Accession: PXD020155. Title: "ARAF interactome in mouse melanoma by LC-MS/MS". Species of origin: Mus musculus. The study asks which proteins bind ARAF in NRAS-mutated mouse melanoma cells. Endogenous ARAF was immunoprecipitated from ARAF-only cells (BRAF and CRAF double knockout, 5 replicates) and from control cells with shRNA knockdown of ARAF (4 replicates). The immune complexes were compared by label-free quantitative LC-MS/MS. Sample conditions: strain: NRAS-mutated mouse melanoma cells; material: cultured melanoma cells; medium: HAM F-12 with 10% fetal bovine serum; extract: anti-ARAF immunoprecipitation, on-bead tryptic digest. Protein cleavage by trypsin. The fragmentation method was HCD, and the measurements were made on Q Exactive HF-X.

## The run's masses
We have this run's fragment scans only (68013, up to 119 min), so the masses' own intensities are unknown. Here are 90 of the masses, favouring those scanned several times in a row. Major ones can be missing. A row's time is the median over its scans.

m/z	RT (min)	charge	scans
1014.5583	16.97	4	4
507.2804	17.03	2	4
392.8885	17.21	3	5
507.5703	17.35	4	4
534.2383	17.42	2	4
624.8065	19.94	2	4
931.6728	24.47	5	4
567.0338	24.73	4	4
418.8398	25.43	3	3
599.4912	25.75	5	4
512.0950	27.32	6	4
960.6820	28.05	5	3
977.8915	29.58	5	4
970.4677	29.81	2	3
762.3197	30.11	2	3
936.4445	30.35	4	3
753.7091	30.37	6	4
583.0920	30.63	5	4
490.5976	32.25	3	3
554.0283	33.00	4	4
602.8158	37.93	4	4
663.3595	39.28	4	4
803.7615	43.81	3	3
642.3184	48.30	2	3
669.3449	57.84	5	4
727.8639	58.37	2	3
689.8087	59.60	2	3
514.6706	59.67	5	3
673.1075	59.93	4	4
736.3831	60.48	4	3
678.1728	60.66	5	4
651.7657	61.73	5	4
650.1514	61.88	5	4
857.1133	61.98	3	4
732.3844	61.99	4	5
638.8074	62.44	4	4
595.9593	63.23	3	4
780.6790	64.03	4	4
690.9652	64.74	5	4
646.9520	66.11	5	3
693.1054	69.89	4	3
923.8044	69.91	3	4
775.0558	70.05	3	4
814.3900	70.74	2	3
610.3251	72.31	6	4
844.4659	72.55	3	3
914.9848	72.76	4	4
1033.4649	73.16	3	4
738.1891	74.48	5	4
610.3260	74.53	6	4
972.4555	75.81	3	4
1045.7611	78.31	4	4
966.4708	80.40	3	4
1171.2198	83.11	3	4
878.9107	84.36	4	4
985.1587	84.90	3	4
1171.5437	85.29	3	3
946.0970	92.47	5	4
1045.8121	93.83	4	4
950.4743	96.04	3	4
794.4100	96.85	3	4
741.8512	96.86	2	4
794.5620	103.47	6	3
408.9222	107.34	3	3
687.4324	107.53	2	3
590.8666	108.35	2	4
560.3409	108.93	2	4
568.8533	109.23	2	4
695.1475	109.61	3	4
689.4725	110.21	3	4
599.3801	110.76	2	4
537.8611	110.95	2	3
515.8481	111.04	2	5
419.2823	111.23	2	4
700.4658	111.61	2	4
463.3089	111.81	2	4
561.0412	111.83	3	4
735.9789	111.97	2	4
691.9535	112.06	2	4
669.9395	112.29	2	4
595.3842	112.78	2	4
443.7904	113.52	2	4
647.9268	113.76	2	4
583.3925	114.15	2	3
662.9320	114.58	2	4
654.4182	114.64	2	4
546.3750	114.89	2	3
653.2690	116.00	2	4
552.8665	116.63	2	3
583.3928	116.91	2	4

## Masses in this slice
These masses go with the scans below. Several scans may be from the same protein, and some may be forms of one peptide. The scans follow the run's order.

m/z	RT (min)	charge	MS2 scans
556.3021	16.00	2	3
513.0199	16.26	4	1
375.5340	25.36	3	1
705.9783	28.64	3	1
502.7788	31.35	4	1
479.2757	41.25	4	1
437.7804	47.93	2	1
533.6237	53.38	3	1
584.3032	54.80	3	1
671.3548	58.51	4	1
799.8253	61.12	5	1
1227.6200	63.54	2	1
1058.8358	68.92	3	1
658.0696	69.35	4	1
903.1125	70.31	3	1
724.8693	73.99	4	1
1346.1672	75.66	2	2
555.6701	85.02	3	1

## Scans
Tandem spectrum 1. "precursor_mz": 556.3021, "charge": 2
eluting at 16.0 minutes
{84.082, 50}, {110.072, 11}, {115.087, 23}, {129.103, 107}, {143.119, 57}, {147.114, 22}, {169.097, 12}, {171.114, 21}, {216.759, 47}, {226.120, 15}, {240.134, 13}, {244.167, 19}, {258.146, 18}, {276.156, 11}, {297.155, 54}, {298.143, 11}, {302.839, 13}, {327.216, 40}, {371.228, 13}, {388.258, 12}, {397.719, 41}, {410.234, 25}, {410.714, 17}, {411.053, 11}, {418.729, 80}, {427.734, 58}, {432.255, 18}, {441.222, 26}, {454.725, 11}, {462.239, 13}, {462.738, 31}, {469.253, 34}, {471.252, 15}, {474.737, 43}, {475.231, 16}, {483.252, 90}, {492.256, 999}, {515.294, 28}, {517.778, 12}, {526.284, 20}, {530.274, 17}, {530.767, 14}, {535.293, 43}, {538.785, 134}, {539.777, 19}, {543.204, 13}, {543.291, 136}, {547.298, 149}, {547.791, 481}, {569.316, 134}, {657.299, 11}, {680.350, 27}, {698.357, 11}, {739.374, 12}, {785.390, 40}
Top candidate: GLRSEHREK
Assignment confidence: very high, 99%
From: Dihydrolipoyllysine-residue succinyltransferase component of 2-oxoglutarate dehydrogenase complex, mitochondrial (Dlst, Q9D2G2)
Fragment matches: 84.082 = imm. K-NH3, 110.072 = imm. H, 129.103 = y1-H2O, 143.119 = a2, 147.114 = y1, 171.114 = b2, 258.146 = y2-H2O, 276.156 = y2, 327.216 = b3, 418.729 = b7++, 432.255 = y3, 462.239 = y7-H2O++, 462.738 = y7-NH3++, 471.252 = y7++, 474.737 = b8-NH3++, 483.252 = b8++, 515.294 = a5, 543.291 = b5, 547.298 = prec-H2O++, 547.791 = prec-NH3++, 569.316 = y4, 680.350 = b6, 698.357 = y5, 785.390 = y6

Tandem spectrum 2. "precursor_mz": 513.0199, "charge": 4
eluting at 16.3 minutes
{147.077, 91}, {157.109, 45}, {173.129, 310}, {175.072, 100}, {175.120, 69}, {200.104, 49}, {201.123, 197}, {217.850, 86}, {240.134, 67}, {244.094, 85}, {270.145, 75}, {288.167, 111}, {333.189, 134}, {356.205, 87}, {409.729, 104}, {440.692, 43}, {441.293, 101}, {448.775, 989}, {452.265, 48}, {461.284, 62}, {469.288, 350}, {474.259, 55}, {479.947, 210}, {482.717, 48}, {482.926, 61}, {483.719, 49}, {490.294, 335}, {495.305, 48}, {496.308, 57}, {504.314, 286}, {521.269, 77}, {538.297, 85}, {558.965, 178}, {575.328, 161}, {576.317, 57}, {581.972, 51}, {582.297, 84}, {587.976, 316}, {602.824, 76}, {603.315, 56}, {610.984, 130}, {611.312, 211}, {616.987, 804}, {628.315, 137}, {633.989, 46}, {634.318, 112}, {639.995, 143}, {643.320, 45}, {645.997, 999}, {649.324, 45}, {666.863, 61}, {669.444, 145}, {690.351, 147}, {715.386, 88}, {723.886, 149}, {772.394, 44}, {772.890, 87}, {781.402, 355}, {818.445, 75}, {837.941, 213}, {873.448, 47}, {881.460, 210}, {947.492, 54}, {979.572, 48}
Top candidate: unidentified

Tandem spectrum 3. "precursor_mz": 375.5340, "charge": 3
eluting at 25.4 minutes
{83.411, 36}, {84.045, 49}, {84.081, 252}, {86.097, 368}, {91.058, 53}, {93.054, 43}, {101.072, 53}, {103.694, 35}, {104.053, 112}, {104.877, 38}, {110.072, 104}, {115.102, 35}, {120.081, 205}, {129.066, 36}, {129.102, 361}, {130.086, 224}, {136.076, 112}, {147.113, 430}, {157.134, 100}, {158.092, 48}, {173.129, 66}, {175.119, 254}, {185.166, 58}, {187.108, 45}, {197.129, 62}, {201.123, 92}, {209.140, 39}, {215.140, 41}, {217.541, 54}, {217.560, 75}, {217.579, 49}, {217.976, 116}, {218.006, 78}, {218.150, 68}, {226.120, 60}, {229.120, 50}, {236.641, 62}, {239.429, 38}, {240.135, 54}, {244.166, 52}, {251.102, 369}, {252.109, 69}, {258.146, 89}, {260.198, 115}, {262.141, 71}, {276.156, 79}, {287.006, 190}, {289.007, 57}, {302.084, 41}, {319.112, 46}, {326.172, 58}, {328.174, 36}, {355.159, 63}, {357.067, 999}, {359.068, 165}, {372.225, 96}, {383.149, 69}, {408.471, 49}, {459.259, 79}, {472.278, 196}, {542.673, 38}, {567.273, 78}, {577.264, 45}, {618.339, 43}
Top candidate: not identified

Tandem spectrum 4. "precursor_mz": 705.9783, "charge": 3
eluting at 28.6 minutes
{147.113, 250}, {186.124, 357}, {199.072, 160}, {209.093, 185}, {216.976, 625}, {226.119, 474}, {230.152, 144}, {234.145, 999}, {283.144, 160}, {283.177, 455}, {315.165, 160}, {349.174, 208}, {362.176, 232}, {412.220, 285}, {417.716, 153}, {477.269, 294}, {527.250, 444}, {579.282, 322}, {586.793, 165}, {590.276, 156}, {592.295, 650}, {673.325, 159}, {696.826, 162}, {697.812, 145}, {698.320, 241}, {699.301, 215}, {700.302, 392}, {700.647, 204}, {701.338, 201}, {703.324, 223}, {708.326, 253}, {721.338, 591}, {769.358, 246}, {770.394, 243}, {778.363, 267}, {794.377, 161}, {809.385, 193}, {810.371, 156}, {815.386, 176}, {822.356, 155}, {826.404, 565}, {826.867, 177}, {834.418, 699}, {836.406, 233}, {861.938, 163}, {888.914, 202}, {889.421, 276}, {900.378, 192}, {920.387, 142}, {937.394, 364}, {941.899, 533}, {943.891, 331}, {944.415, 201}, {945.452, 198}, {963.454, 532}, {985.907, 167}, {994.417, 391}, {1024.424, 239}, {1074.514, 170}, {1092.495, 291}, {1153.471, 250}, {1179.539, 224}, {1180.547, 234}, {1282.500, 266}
Top candidate: KTSFDENDSEELEDKDSK
Assignment confidence: very high, 99%
From: Eukaryotic translation initiation factor 5B (Eif5b, Q05D44)
Fragment matches: 147.113 = y1, 230.152 = b2, 234.145 = y2, 349.174 = y3, 417.716 = y7++, 477.269 = y4, 579.282 = b5, 590.276 = y10++, 592.295 = y5, 700.302 = prec-NH3+++, 703.324 = y6-H2O, 708.326 = b6, 721.338 = y6, 822.356 = b7, 834.418 = y7, 900.378 = y15++, 937.394 = b8, 941.899 = b16++, 943.891 = y16++, 945.452 = y8-H2O, 963.454 = y8, 985.907 = y17-NH3++, 994.417 = y17++, 1024.424 = b9, 1074.514 = y9-H2O, 1092.495 = y9, 1153.471 = b10, 1179.539 = y10, 1180.547 = y10 iso1, 1282.500 = b11

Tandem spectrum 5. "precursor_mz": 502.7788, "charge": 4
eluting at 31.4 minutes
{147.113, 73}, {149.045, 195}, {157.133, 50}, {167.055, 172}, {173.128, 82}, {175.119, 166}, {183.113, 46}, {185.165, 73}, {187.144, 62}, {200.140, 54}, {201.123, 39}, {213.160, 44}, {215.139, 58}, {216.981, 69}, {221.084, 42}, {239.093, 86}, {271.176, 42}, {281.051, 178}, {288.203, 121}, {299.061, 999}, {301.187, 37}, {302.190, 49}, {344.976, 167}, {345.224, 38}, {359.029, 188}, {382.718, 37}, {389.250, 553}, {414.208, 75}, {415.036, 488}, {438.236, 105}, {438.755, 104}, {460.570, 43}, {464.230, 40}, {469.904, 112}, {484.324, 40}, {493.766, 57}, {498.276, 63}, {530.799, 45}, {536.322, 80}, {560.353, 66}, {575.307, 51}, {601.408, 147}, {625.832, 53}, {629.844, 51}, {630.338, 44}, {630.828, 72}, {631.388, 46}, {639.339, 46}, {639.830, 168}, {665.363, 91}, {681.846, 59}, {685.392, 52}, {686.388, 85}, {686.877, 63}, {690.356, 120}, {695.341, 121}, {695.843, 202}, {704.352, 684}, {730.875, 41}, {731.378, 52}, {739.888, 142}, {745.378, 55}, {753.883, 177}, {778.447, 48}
Top candidate: QREPQKRPEEEVLTLR
Assignment confidence: very high, 99%
From: Eukaryotic translation initiation factor 5B (Eif5b, Q05D44)
Fragment matches: 175.119 = y1, 271.176 = y2-NH3, 288.203 = y2, 389.250 = y3, 414.208 = b3, 469.904 = b11+++, 484.324 = y4-H2O, 498.276 = prec-H2O++++, 575.307 = b9++, 601.408 = y5, 630.828 = b10-H2O++, 639.830 = b10++, 685.392 = y11++, 695.341 = b11-H2O++, 695.843 = b11-NH3++, 704.352 = b11++, 745.378 = b12-NH3++, 753.883 = b12++

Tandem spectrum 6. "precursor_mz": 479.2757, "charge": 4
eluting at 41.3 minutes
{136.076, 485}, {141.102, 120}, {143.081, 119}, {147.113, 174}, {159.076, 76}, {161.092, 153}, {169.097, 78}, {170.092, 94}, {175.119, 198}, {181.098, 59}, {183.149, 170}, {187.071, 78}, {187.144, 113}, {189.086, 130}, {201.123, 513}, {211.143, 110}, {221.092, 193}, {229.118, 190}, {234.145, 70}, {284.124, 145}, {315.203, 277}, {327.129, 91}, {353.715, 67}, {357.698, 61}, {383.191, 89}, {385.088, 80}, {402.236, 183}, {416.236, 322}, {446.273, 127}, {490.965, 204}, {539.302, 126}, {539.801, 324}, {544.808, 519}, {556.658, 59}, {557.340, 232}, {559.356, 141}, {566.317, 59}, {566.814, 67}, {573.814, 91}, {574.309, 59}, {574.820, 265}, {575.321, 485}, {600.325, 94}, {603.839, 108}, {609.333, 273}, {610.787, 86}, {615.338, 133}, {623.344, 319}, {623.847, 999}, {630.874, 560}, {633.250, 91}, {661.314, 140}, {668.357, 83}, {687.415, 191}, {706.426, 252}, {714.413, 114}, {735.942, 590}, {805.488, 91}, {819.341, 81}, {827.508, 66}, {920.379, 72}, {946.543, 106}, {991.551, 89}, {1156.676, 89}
Top candidate: VEGGTPLFTLRKTGAAPAK
Assignment confidence: very high, 99%
From: Dihydrolipoyllysine-residue succinyltransferase component of 2-oxoglutarate dehydrogenase complex, mitochondrial (Dlst, Q9D2G2)
Fragment matches: 147.113 = y1, 201.123 = a2, 229.118 = b2, 315.203 = y3, 490.965 = y14+++, 557.340 = y11++, 566.317 = b17+++, 630.874 = y12++, 687.415 = y13++, 735.942 = y14++
Probably mixed in: YGEPGEVFINKGK (3+), giving 221.092 = b2, 446.273 = y4, 559.356 = y5, 633.250 = b6, 706.426 = y6, 805.488 = y7, 991.551 = y9

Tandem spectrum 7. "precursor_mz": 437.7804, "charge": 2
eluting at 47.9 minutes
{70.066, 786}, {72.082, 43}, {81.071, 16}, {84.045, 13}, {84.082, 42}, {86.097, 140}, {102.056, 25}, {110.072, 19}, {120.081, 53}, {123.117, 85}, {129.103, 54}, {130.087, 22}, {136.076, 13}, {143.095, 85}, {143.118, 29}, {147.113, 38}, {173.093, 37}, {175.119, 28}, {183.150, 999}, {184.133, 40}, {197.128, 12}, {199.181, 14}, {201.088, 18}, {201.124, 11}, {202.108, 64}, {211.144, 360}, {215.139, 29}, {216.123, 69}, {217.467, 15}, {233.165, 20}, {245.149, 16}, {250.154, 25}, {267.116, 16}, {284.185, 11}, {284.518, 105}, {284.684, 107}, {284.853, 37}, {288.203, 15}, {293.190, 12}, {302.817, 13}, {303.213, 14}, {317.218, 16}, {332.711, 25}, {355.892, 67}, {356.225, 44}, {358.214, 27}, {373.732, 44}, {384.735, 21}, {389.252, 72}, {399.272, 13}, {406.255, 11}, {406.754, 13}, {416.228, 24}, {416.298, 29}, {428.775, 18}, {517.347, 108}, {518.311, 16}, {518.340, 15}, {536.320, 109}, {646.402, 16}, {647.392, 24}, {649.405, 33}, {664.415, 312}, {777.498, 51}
Top candidate: PLFTLRK
Assignment confidence: very high, 99%
From: Dihydrolipoyllysine-residue succinyltransferase component of 2-oxoglutarate dehydrogenase complex, mitochondrial (Dlst, Q9D2G2)
Fragment matches: 70.066 = imm. P, 84.082 = imm. K-NH3, 86.097 = imm. L/I, 120.081 = imm. F, 129.103 = y1-H2O, 130.087 = y1-NH3, 147.113 = y1, 183.150 = a2, 197.128 = internal TL-H2O, 211.144 = b2, 215.139 = internal TL, 303.213 = y2, 332.711 = y5++, 358.214 = b3, 389.252 = y6++, 399.272 = y3-NH3, 416.298 = y3, 428.775 = prec-H2O++, 517.347 = y4, 518.311 = internal FTLR, 646.402 = y5-H2O, 647.392 = y5-NH3, 664.415 = y5, 777.498 = y6

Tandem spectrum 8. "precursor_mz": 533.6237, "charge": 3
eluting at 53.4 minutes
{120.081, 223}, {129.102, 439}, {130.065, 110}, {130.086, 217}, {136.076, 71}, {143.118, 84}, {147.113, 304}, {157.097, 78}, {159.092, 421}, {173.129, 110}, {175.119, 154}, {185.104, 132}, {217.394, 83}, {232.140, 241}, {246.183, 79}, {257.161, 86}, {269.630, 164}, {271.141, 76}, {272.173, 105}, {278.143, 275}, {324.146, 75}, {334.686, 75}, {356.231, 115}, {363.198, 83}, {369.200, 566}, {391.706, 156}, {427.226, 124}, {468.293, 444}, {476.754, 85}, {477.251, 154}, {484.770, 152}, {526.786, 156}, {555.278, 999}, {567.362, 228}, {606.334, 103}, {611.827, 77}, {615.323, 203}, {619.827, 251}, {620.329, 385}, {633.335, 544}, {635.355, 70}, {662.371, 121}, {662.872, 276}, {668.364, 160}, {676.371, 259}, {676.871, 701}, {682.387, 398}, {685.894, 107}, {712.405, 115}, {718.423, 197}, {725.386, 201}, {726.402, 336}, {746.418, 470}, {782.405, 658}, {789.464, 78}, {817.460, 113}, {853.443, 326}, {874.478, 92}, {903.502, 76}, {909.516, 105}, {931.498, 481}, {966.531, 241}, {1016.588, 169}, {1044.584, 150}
Top candidate: IREFSLAGGIWHGR
Assignment confidence: very high, 99%
From: Isoform 2 of Ataxin-2-like protein (Atxn2l, Q7TQH0-2) (or a close relative)
Fragment matches: 120.081 = imm. F, 159.092 = imm. W, 175.119 = y1, 185.104 = y3++, 232.140 = y2, 269.630 = y4-NH3++, 278.143 = y4++, 324.146 = internal WH, 334.686 = y5++, 363.198 = y6++, 369.200 = y3, 391.706 = y7++, 427.226 = y8++, 555.278 = y4, 615.323 = b5-H2O, 633.335 = b5, 668.364 = y5, 718.423 = a6, 725.386 = y6, 746.418 = b6, 782.405 = y7, 789.464 = a7, 817.460 = b7, 853.443 = y8, 874.478 = b8, 903.502 = a9, 931.498 = b9, 966.531 = y9, 1016.588 = a10, 1044.584 = b10

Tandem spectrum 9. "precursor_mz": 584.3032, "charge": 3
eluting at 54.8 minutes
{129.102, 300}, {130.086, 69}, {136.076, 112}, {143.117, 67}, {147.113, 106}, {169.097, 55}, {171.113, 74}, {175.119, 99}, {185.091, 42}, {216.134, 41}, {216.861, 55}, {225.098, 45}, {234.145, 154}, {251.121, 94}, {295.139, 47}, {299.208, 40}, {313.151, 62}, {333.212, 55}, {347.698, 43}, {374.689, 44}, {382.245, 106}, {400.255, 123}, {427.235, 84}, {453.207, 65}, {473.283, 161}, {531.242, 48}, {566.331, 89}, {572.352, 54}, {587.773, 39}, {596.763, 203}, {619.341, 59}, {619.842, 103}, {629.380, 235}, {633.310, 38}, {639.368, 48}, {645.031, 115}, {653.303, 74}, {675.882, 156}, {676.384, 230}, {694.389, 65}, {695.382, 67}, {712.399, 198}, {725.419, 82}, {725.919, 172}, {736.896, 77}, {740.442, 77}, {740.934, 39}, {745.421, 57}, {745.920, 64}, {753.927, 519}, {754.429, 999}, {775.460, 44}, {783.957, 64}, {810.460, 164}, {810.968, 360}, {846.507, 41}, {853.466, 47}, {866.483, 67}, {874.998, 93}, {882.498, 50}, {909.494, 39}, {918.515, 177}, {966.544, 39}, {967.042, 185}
Top candidate: MFGRHFEATDILVSK
Assignment confidence: high, 90%
From: Eukaryotic translation initiation factor 5B (Eif5b, Q05D44)
Fragment matches: 129.102 = y1-H2O, 130.086 = y1-NH3, 147.113 = y1, 216.134 = y2-H2O, 234.145 = y2, 251.121 = a2, 333.212 = y3, 453.207 = b7++, 596.763 = b10++, 653.303 = b11++, 736.896 = y13++, 775.460 = y7
Probably mixed in: KGLTPSQIGVILRDSHGVAQVR (4+), giving 175.119 = y1, 299.208 = b3, 400.255 = b4, 473.283 = y4, 572.352 = y5, 712.399 = b7, 853.466 = y8, 882.498 = b9

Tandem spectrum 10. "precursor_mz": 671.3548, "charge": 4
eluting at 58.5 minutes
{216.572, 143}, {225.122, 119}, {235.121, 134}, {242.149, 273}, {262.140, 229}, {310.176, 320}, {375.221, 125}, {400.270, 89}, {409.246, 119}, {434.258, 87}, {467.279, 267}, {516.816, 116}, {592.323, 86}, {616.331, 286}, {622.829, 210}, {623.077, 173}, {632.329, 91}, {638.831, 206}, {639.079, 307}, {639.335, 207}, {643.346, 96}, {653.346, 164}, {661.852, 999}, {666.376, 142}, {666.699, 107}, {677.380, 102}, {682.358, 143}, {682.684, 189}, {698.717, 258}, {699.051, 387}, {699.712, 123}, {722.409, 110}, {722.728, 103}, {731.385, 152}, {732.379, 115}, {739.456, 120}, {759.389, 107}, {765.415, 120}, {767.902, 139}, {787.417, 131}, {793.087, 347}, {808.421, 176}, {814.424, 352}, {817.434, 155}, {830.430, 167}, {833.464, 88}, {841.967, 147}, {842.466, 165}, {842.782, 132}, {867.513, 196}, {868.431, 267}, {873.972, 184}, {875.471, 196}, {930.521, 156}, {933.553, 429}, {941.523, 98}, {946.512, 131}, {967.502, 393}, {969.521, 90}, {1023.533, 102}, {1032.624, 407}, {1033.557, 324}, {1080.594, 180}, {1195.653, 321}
Top candidate: LQM[Oxidation]EAPHIIVGTPGRVFDM[Oxidation]LNRR
Assignment confidence: high, 90%
From: Eukaryotic initiation factor 4A-I (Eif4a1, P60843)
Fragment matches: 225.122 = b2-NH3, 242.149 = b2, 666.376 = y17+++, 698.717 = y18+++, 699.051 = y18+++ iso1, 722.409 = y19+++, 759.389 = y13-NH3++, 765.415 = y20+++, 767.902 = y13++, 808.421 = y14-H2O++, 814.424 = y21+++, 817.434 = y14++, 873.972 = y15++, 930.521 = y16++
Probably mixed in: VRELLQQISAFDNVPRK (3+), giving 400.270 = y3, 867.513 = b7, 875.471 = y7, 946.512 = y8

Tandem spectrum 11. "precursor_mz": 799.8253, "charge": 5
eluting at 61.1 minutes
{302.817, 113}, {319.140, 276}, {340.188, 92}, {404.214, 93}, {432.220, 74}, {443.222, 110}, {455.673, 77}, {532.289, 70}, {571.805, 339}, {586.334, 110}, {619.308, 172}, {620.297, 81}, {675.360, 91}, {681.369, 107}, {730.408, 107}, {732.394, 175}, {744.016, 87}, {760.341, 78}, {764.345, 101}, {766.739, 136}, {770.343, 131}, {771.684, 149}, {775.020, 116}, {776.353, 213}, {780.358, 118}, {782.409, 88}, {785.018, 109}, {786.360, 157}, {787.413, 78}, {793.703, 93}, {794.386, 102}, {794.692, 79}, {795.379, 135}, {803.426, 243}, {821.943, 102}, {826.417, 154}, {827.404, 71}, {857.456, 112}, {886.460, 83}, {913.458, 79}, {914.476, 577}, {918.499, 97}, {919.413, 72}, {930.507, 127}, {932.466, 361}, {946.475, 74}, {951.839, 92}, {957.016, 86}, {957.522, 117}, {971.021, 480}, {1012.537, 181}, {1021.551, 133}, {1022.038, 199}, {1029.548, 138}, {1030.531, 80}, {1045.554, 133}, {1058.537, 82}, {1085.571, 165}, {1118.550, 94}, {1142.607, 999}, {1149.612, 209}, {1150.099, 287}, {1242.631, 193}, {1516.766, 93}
Top candidate: ILDKLRHTHVQDGEAGGITQQIGATNVPLEAINEQTK
Assignment confidence: high, 90%
From: Eukaryotic translation initiation factor 5B (Eif5b, Q05D44)
Fragment matches: 340.188 = internal PLE, 571.805 = y10++, 619.308 = y5, 681.369 = b19+++, 732.394 = y6, 766.739 = b21+++, 803.426 = y7, 821.943 = b14++, 857.456 = b15++, 914.476 = b17++, 932.466 = y8, 951.839 = b27+++, 971.021 = b18++, 1012.537 = b19-H2O++, 1021.551 = b19++, 1045.554 = y9, 1085.571 = b20++, 1142.607 = y10, 1149.612 = b21++

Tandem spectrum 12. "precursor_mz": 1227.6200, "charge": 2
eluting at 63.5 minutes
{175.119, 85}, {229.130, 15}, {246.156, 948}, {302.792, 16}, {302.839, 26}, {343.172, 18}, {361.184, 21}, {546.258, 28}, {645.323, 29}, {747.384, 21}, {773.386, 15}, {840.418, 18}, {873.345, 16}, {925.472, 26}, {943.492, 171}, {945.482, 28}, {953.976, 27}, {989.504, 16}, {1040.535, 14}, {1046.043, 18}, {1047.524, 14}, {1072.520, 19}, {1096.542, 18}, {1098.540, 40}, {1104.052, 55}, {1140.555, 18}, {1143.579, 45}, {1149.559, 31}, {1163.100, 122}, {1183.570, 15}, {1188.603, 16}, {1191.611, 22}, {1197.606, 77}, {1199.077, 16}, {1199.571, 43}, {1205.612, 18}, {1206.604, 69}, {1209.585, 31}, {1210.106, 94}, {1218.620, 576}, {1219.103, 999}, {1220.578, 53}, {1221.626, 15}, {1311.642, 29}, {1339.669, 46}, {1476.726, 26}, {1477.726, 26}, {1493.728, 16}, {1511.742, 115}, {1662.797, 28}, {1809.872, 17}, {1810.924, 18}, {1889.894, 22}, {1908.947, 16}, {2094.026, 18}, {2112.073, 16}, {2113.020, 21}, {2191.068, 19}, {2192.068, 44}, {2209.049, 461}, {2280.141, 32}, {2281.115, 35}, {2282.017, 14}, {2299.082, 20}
Top candidate: EFSLAGGIWHGRAEGLQVGQDAR
Assignment confidence: very high, 99%
From: Isoform 2 of Ataxin-2-like protein (Atxn2l, Q7TQH0-2) (or a close relative)
Fragment matches: 175.119 = y1, 229.130 = y2-NH3, 246.156 = y2, 343.172 = y3-H2O, 361.184 = y3, 546.258 = y5, 645.323 = y6, 747.384 = y14++, 773.386 = y7, 840.418 = y15++, 925.472 = y17++, 943.492 = y9, 945.482 = y18-NH3++, 953.976 = y18++, 989.504 = y19++, 1046.043 = y20++, 1047.524 = b20++, 1072.520 = y10, 1096.542 = b21-NH3++, 1098.540 = b10, 1140.555 = b22++, 1143.579 = y11, 1163.100 = y22++, 1218.620 = prec-H2O++, 1219.103 = prec-NH3++, 1311.642 = b12, 1339.669 = y13-NH3, 1476.726 = y14-NH3, 1477.726 = y14-NH3 iso1, 1493.728 = y14, 1511.742 = b14, 1662.797 = y15-NH3, 1809.872 = b17, 1908.947 = b18, 2094.026 = b20, 2191.068 = b21-H2O, 2192.068 = b21-NH3, 2209.049 = b21, 2280.141 = b22

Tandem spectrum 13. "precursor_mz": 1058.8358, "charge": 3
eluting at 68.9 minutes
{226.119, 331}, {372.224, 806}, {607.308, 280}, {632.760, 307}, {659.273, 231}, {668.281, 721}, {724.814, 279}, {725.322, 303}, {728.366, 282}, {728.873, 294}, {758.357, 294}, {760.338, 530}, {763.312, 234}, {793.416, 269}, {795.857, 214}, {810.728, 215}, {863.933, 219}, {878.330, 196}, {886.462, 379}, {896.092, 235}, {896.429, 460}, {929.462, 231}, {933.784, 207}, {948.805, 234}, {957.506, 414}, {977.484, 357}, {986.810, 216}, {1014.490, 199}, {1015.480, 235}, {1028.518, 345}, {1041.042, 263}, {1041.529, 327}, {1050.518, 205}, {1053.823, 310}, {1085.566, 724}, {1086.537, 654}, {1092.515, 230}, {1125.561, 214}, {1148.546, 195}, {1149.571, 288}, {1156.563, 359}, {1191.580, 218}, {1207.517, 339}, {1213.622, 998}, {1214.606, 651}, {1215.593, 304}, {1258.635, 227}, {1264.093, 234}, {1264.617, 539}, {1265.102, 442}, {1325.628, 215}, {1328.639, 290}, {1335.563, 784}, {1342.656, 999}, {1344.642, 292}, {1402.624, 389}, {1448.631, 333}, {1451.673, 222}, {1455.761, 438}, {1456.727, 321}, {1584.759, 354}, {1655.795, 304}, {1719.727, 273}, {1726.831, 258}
Top candidate: SEDSTKDDTDLGALAAEIEGAGAAKEQEPQK
Assignment confidence: very high, 99%
From: Eukaryotic translation initiation factor 5B (Eif5b, Q05D44)
Fragment matches: 226.119 = internal PQ, 372.224 = y3, 607.308 = y12++, 632.760 = b12++, 659.273 = b13-H2O++, 668.281 = b13++, 724.814 = b14++, 725.322 = b14++ iso1, 728.366 = y14++, 728.873 = y14++ iso1, 758.357 = y6, 760.338 = b15++, 763.312 = b7, 795.857 = b16++, 863.933 = y17++, 878.330 = b8, 886.462 = y7, 957.506 = y8, 986.810 = y29+++, 1028.518 = y9, 1041.042 = y21++, 1085.566 = y10, 1207.517 = b11, 1213.622 = y12, 1264.093 = y25++, 1265.102 = b26-NH3++, 1325.628 = y13-NH3, 1328.639 = b27-H2O++, 1335.563 = b13, 1342.656 = y13, 1448.631 = b14, 1455.761 = y14, 1584.759 = y15, 1655.795 = y16, 1719.727 = b17, 1726.831 = y17

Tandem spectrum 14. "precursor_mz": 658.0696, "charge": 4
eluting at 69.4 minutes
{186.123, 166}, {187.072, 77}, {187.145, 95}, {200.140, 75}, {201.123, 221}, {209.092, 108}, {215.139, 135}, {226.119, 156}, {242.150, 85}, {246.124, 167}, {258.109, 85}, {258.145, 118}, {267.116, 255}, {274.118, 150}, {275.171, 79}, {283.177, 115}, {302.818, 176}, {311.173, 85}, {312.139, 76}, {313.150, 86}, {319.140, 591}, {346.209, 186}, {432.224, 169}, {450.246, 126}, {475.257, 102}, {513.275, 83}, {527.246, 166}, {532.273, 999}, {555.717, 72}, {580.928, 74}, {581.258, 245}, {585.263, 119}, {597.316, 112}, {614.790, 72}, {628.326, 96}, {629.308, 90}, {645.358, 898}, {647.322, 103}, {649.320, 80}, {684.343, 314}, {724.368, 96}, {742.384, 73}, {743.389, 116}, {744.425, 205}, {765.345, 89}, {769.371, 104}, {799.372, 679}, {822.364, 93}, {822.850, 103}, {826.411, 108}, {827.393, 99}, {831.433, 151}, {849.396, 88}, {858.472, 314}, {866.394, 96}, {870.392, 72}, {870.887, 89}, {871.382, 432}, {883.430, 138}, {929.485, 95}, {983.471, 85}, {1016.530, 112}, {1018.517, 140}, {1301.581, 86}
Top candidate: unassigned

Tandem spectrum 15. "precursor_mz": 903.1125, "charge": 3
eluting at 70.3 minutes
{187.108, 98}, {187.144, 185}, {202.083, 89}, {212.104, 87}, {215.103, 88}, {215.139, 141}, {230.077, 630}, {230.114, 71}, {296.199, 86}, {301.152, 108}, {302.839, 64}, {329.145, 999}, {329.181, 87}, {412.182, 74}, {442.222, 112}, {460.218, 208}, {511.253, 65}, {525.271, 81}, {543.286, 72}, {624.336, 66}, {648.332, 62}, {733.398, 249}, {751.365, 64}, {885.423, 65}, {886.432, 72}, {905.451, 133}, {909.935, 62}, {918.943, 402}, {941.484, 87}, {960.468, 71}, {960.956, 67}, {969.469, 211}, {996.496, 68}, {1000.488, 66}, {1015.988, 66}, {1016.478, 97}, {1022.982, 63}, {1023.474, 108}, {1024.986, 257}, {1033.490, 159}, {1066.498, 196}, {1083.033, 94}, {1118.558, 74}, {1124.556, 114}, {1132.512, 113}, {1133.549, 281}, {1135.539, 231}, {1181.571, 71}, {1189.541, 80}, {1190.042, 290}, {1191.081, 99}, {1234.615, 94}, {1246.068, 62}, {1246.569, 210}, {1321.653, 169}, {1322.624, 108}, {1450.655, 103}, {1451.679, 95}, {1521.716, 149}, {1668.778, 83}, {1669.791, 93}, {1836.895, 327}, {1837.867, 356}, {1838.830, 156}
Top candidate: NDVITVQTPAFAESVTEGDVRW[Oxidation]EK
Assignment confidence: moderate, 70%
From: Dihydrolipoyllysine-residue succinyltransferase component of 2-oxoglutarate dehydrogenase complex, mitochondrial (Dlst, Q9D2G2), if the peptide is right
Fragment matches: 187.108 = internal SV, 187.144 = internal IT-CO, 202.083 = a2, 212.104 = internal QT-H2O, 215.103 = internal DV, 215.139 = internal IT, 230.077 = b2, 230.114 = internal QT, 301.152 = a3, 329.145 = b3, 329.181 = internal TVQ, 442.222 = b4, 460.218 = y3-H2O, 525.271 = b5-H2O, 543.286 = b5, 624.336 = b6-H2O, 733.398 = y5, 905.451 = y7, 909.935 = y16-H2O++, 918.943 = y16++, 960.468 = y17-H2O++, 960.956 = y17-NH3++, 969.469 = y17++, 1016.478 = y8-H2O, 1024.986 = y18-NH3++, 1033.490 = y18++, 1083.033 = y19++, 1124.556 = y20-H2O++, 1133.549 = y20++, 1135.539 = y9, 1181.571 = y21-NH3++, 1234.615 = y10, 1321.653 = y11, 1450.655 = y12, 1521.716 = y13, 1668.778 = y14, 1669.791 = y14 iso1, 1836.895 = y16

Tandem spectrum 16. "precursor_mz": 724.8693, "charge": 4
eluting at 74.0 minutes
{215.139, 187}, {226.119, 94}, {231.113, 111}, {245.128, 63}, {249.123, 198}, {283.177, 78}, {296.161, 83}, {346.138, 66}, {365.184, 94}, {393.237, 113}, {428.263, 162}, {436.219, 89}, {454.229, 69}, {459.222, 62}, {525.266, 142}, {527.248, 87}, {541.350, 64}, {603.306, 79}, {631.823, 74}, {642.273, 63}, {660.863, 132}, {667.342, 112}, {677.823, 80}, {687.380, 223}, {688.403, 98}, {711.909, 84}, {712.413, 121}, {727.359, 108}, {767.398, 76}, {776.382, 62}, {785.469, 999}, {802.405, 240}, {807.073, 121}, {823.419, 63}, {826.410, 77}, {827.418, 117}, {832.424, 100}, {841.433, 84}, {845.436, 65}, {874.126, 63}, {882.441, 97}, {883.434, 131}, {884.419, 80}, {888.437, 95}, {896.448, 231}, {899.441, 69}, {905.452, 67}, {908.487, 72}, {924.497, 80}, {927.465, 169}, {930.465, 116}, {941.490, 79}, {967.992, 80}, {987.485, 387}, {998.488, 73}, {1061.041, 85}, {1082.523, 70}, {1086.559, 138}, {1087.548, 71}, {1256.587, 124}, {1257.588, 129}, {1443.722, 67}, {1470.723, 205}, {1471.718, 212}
Top candidate: EFSLAGGIWHGRAEGLQVGQDARVLGGD selected as M+1
Assignment confidence: high, 90%
From: Isoform 2 of Ataxin-2-like protein (Atxn2l, Q7TQH0-2) (or a close relative)
Fragment matches: 249.123 = a2, 346.138 = b3-H2O, 459.222 = b4-H2O, 687.380 = y7, 776.382 = b15-NH3++, 802.405 = y8, 807.073 = y24+++, 832.424 = b16-H2O++, 841.433 = b16++, 896.448 = b17-H2O++, 905.452 = b17++, 930.465 = y9, 967.992 = y19++, 987.485 = y10, 1061.041 = y20++, 1086.559 = y11

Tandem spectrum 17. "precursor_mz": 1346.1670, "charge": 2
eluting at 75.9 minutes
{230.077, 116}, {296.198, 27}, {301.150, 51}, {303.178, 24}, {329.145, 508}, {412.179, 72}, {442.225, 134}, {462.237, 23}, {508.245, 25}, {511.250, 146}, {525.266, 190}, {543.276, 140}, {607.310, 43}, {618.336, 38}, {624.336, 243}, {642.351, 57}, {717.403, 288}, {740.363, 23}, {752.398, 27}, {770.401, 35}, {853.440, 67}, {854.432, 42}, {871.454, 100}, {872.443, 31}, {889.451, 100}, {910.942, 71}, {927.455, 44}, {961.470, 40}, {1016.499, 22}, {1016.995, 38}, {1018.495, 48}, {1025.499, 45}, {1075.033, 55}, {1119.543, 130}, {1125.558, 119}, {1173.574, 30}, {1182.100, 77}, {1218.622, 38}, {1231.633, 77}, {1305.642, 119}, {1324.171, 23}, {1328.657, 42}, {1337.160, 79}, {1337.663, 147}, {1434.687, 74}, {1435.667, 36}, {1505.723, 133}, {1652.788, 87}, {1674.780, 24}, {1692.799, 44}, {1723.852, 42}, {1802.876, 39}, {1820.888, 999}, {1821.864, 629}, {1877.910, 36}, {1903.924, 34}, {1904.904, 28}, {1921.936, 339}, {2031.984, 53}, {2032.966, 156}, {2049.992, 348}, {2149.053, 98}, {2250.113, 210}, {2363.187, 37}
Top candidate: NDVITVQTPAFAESVTEGDVRWEK
Assignment confidence: very high, 99%
From: Dihydrolipoyllysine-residue succinyltransferase component of 2-oxoglutarate dehydrogenase complex, mitochondrial (Dlst, Q9D2G2)
Fragment matches: 230.077 = b2, 301.150 = a3, 329.145 = b3, 442.225 = b4, 462.237 = y3, 525.266 = b5-H2O, 543.276 = b5, 618.336 = y4, 624.336 = b6-H2O, 642.351 = b6, 717.403 = y5, 752.398 = b7-H2O, 770.401 = b7, 853.440 = b8-H2O, 854.432 = b8-NH3, 871.454 = b8, 889.451 = y7, 910.942 = y16++, 961.470 = y17++, 1016.499 = y18-H2O++, 1016.995 = y18-NH3++, 1018.495 = y8, 1025.499 = y18++, 1075.033 = y19++, 1119.543 = y9, 1125.558 = y20++, 1173.574 = y21-NH3++, 1182.100 = y21++, 1218.622 = y10, 1231.633 = y22++, 1305.642 = y11, 1337.160 = prec-H2O++, 1337.663 = prec-NH3++, 1434.687 = y12, 1505.723 = y13, 1652.788 = y14, 1802.876 = b17, 1820.888 = y16, 1903.924 = y17-H2O, 1904.904 = y17-NH3, 1921.936 = y17, 2031.984 = y18-H2O, 2032.966 = y18-NH3, 2049.992 = y18, 2149.053 = y19, 2250.113 = y20, 2363.187 = y21

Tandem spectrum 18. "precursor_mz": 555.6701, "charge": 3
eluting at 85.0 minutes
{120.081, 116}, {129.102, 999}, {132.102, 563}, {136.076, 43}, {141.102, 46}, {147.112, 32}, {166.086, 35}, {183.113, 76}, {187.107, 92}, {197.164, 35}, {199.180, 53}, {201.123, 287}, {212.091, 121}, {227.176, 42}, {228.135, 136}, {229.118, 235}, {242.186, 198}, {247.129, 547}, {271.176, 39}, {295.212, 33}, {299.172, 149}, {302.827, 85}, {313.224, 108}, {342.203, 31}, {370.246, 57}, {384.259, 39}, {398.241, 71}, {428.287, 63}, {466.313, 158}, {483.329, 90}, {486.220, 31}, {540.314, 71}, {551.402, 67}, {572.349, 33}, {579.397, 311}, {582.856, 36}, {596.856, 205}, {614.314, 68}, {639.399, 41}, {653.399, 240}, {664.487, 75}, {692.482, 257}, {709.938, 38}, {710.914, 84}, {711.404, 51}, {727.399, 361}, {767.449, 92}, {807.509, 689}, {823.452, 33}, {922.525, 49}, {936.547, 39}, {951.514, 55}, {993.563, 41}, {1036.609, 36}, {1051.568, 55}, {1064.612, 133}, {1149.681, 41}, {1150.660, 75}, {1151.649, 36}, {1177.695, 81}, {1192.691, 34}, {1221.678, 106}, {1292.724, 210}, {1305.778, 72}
Top candidate: IKAAVEDPRVLLLDL
Assignment confidence: very high, 99%
From: Dihydrolipoyllysine-residue succinyltransferase component of 2-oxoglutarate dehydrogenase complex, mitochondrial (Dlst, Q9D2G2)
Fragment matches: 132.102 = y1, 229.118 = y2-H2O, 242.186 = b2, 247.129 = y2, 271.176 = internal KAA, 295.212 = b3-H2O, 313.224 = b3, 342.203 = y3-H2O, 370.246 = internal KAAV, 384.259 = b4, 466.313 = internal PRVL, 483.329 = b5, 540.314 = b10++, 579.397 = internal PRVLL, 596.856 = b11++, 653.399 = b12++, 692.482 = internal PRVLLL, 709.938 = b13++, 727.399 = b7, 767.449 = b14++, 1036.609 = y9-NH3, 1305.778 = b12

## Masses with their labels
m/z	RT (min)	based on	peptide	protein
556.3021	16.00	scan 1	GLRSEHREK	Dlst
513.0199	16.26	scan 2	unlabelled	-
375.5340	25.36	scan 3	unlabelled	-
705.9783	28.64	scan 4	KTSFDENDSEELEDKDSK	Eif5b
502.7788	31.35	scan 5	QREPQKRPEEEVLTLR	Eif5b
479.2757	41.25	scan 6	VEGGTPLFTLRKTGAAPAK	Dlst
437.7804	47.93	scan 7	PLFTLRK	Dlst
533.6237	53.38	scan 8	IREFSLAGGIWHGR	Atxn2l (or a close relative)
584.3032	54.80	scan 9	MFGRHFEATDILVSK	Eif5b
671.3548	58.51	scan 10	LQM[Oxidation]EAPHIIVGTPGRVFDM[Oxidation]LNRR	Eif4a1
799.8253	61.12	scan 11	ILDKLRHTHVQDGEAGGITQQIGATNVPLEAINEQTK	Eif5b
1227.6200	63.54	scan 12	EFSLAGGIWHGRAEGLQVGQDAR	Atxn2l (or a close relative)
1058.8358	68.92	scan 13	SEDSTKDDTDLGALAAEIEGAGAAKEQEPQK	Eif5b
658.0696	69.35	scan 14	unlabelled	-
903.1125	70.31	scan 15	NDVITVQTPAFAESVTEGDVRW[Oxidation]EK (uncertain)	Dlst, if the peptide is right
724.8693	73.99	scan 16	EFSLAGGIWHGRAEGLQVGQDARVLGGD selected as M+1	Atxn2l (or a close relative)
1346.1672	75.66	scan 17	NDVITVQTPAFAESVTEGDVRWEK	Dlst
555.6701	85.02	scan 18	IKAAVEDPRVLLLDL	Dlst

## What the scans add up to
- Scans 1, 6, 7, 17 and 18: 5 peptides of Dihydrolipoyllysine-residue succinyltransferase component of 2-oxoglutarate dehydrogenase complex, mitochondrial (Dlst, Q9D2G2). These scans cover residues 69-92, 135-153, 219-227 and 440-454 of its 454 residues. Scan 15 may belong here too.
- Scans 4, 5, 9, 11 and 13: 5 peptides of Eukaryotic translation initiation factor 5B (Eif5b, Q05D44). These scans cover residues 9-39, 106-123, 270-285, 643-679 and 1167-1181 of its 1216 residues.
- Scans 8, 12 and 16: 3 peptides of Isoform 2 of Ataxin-2-like protein (Atxn2l, Q7TQH0-2). These scans cover residues 1045-1074 of its 1074 residues. Each could also come from a close relative.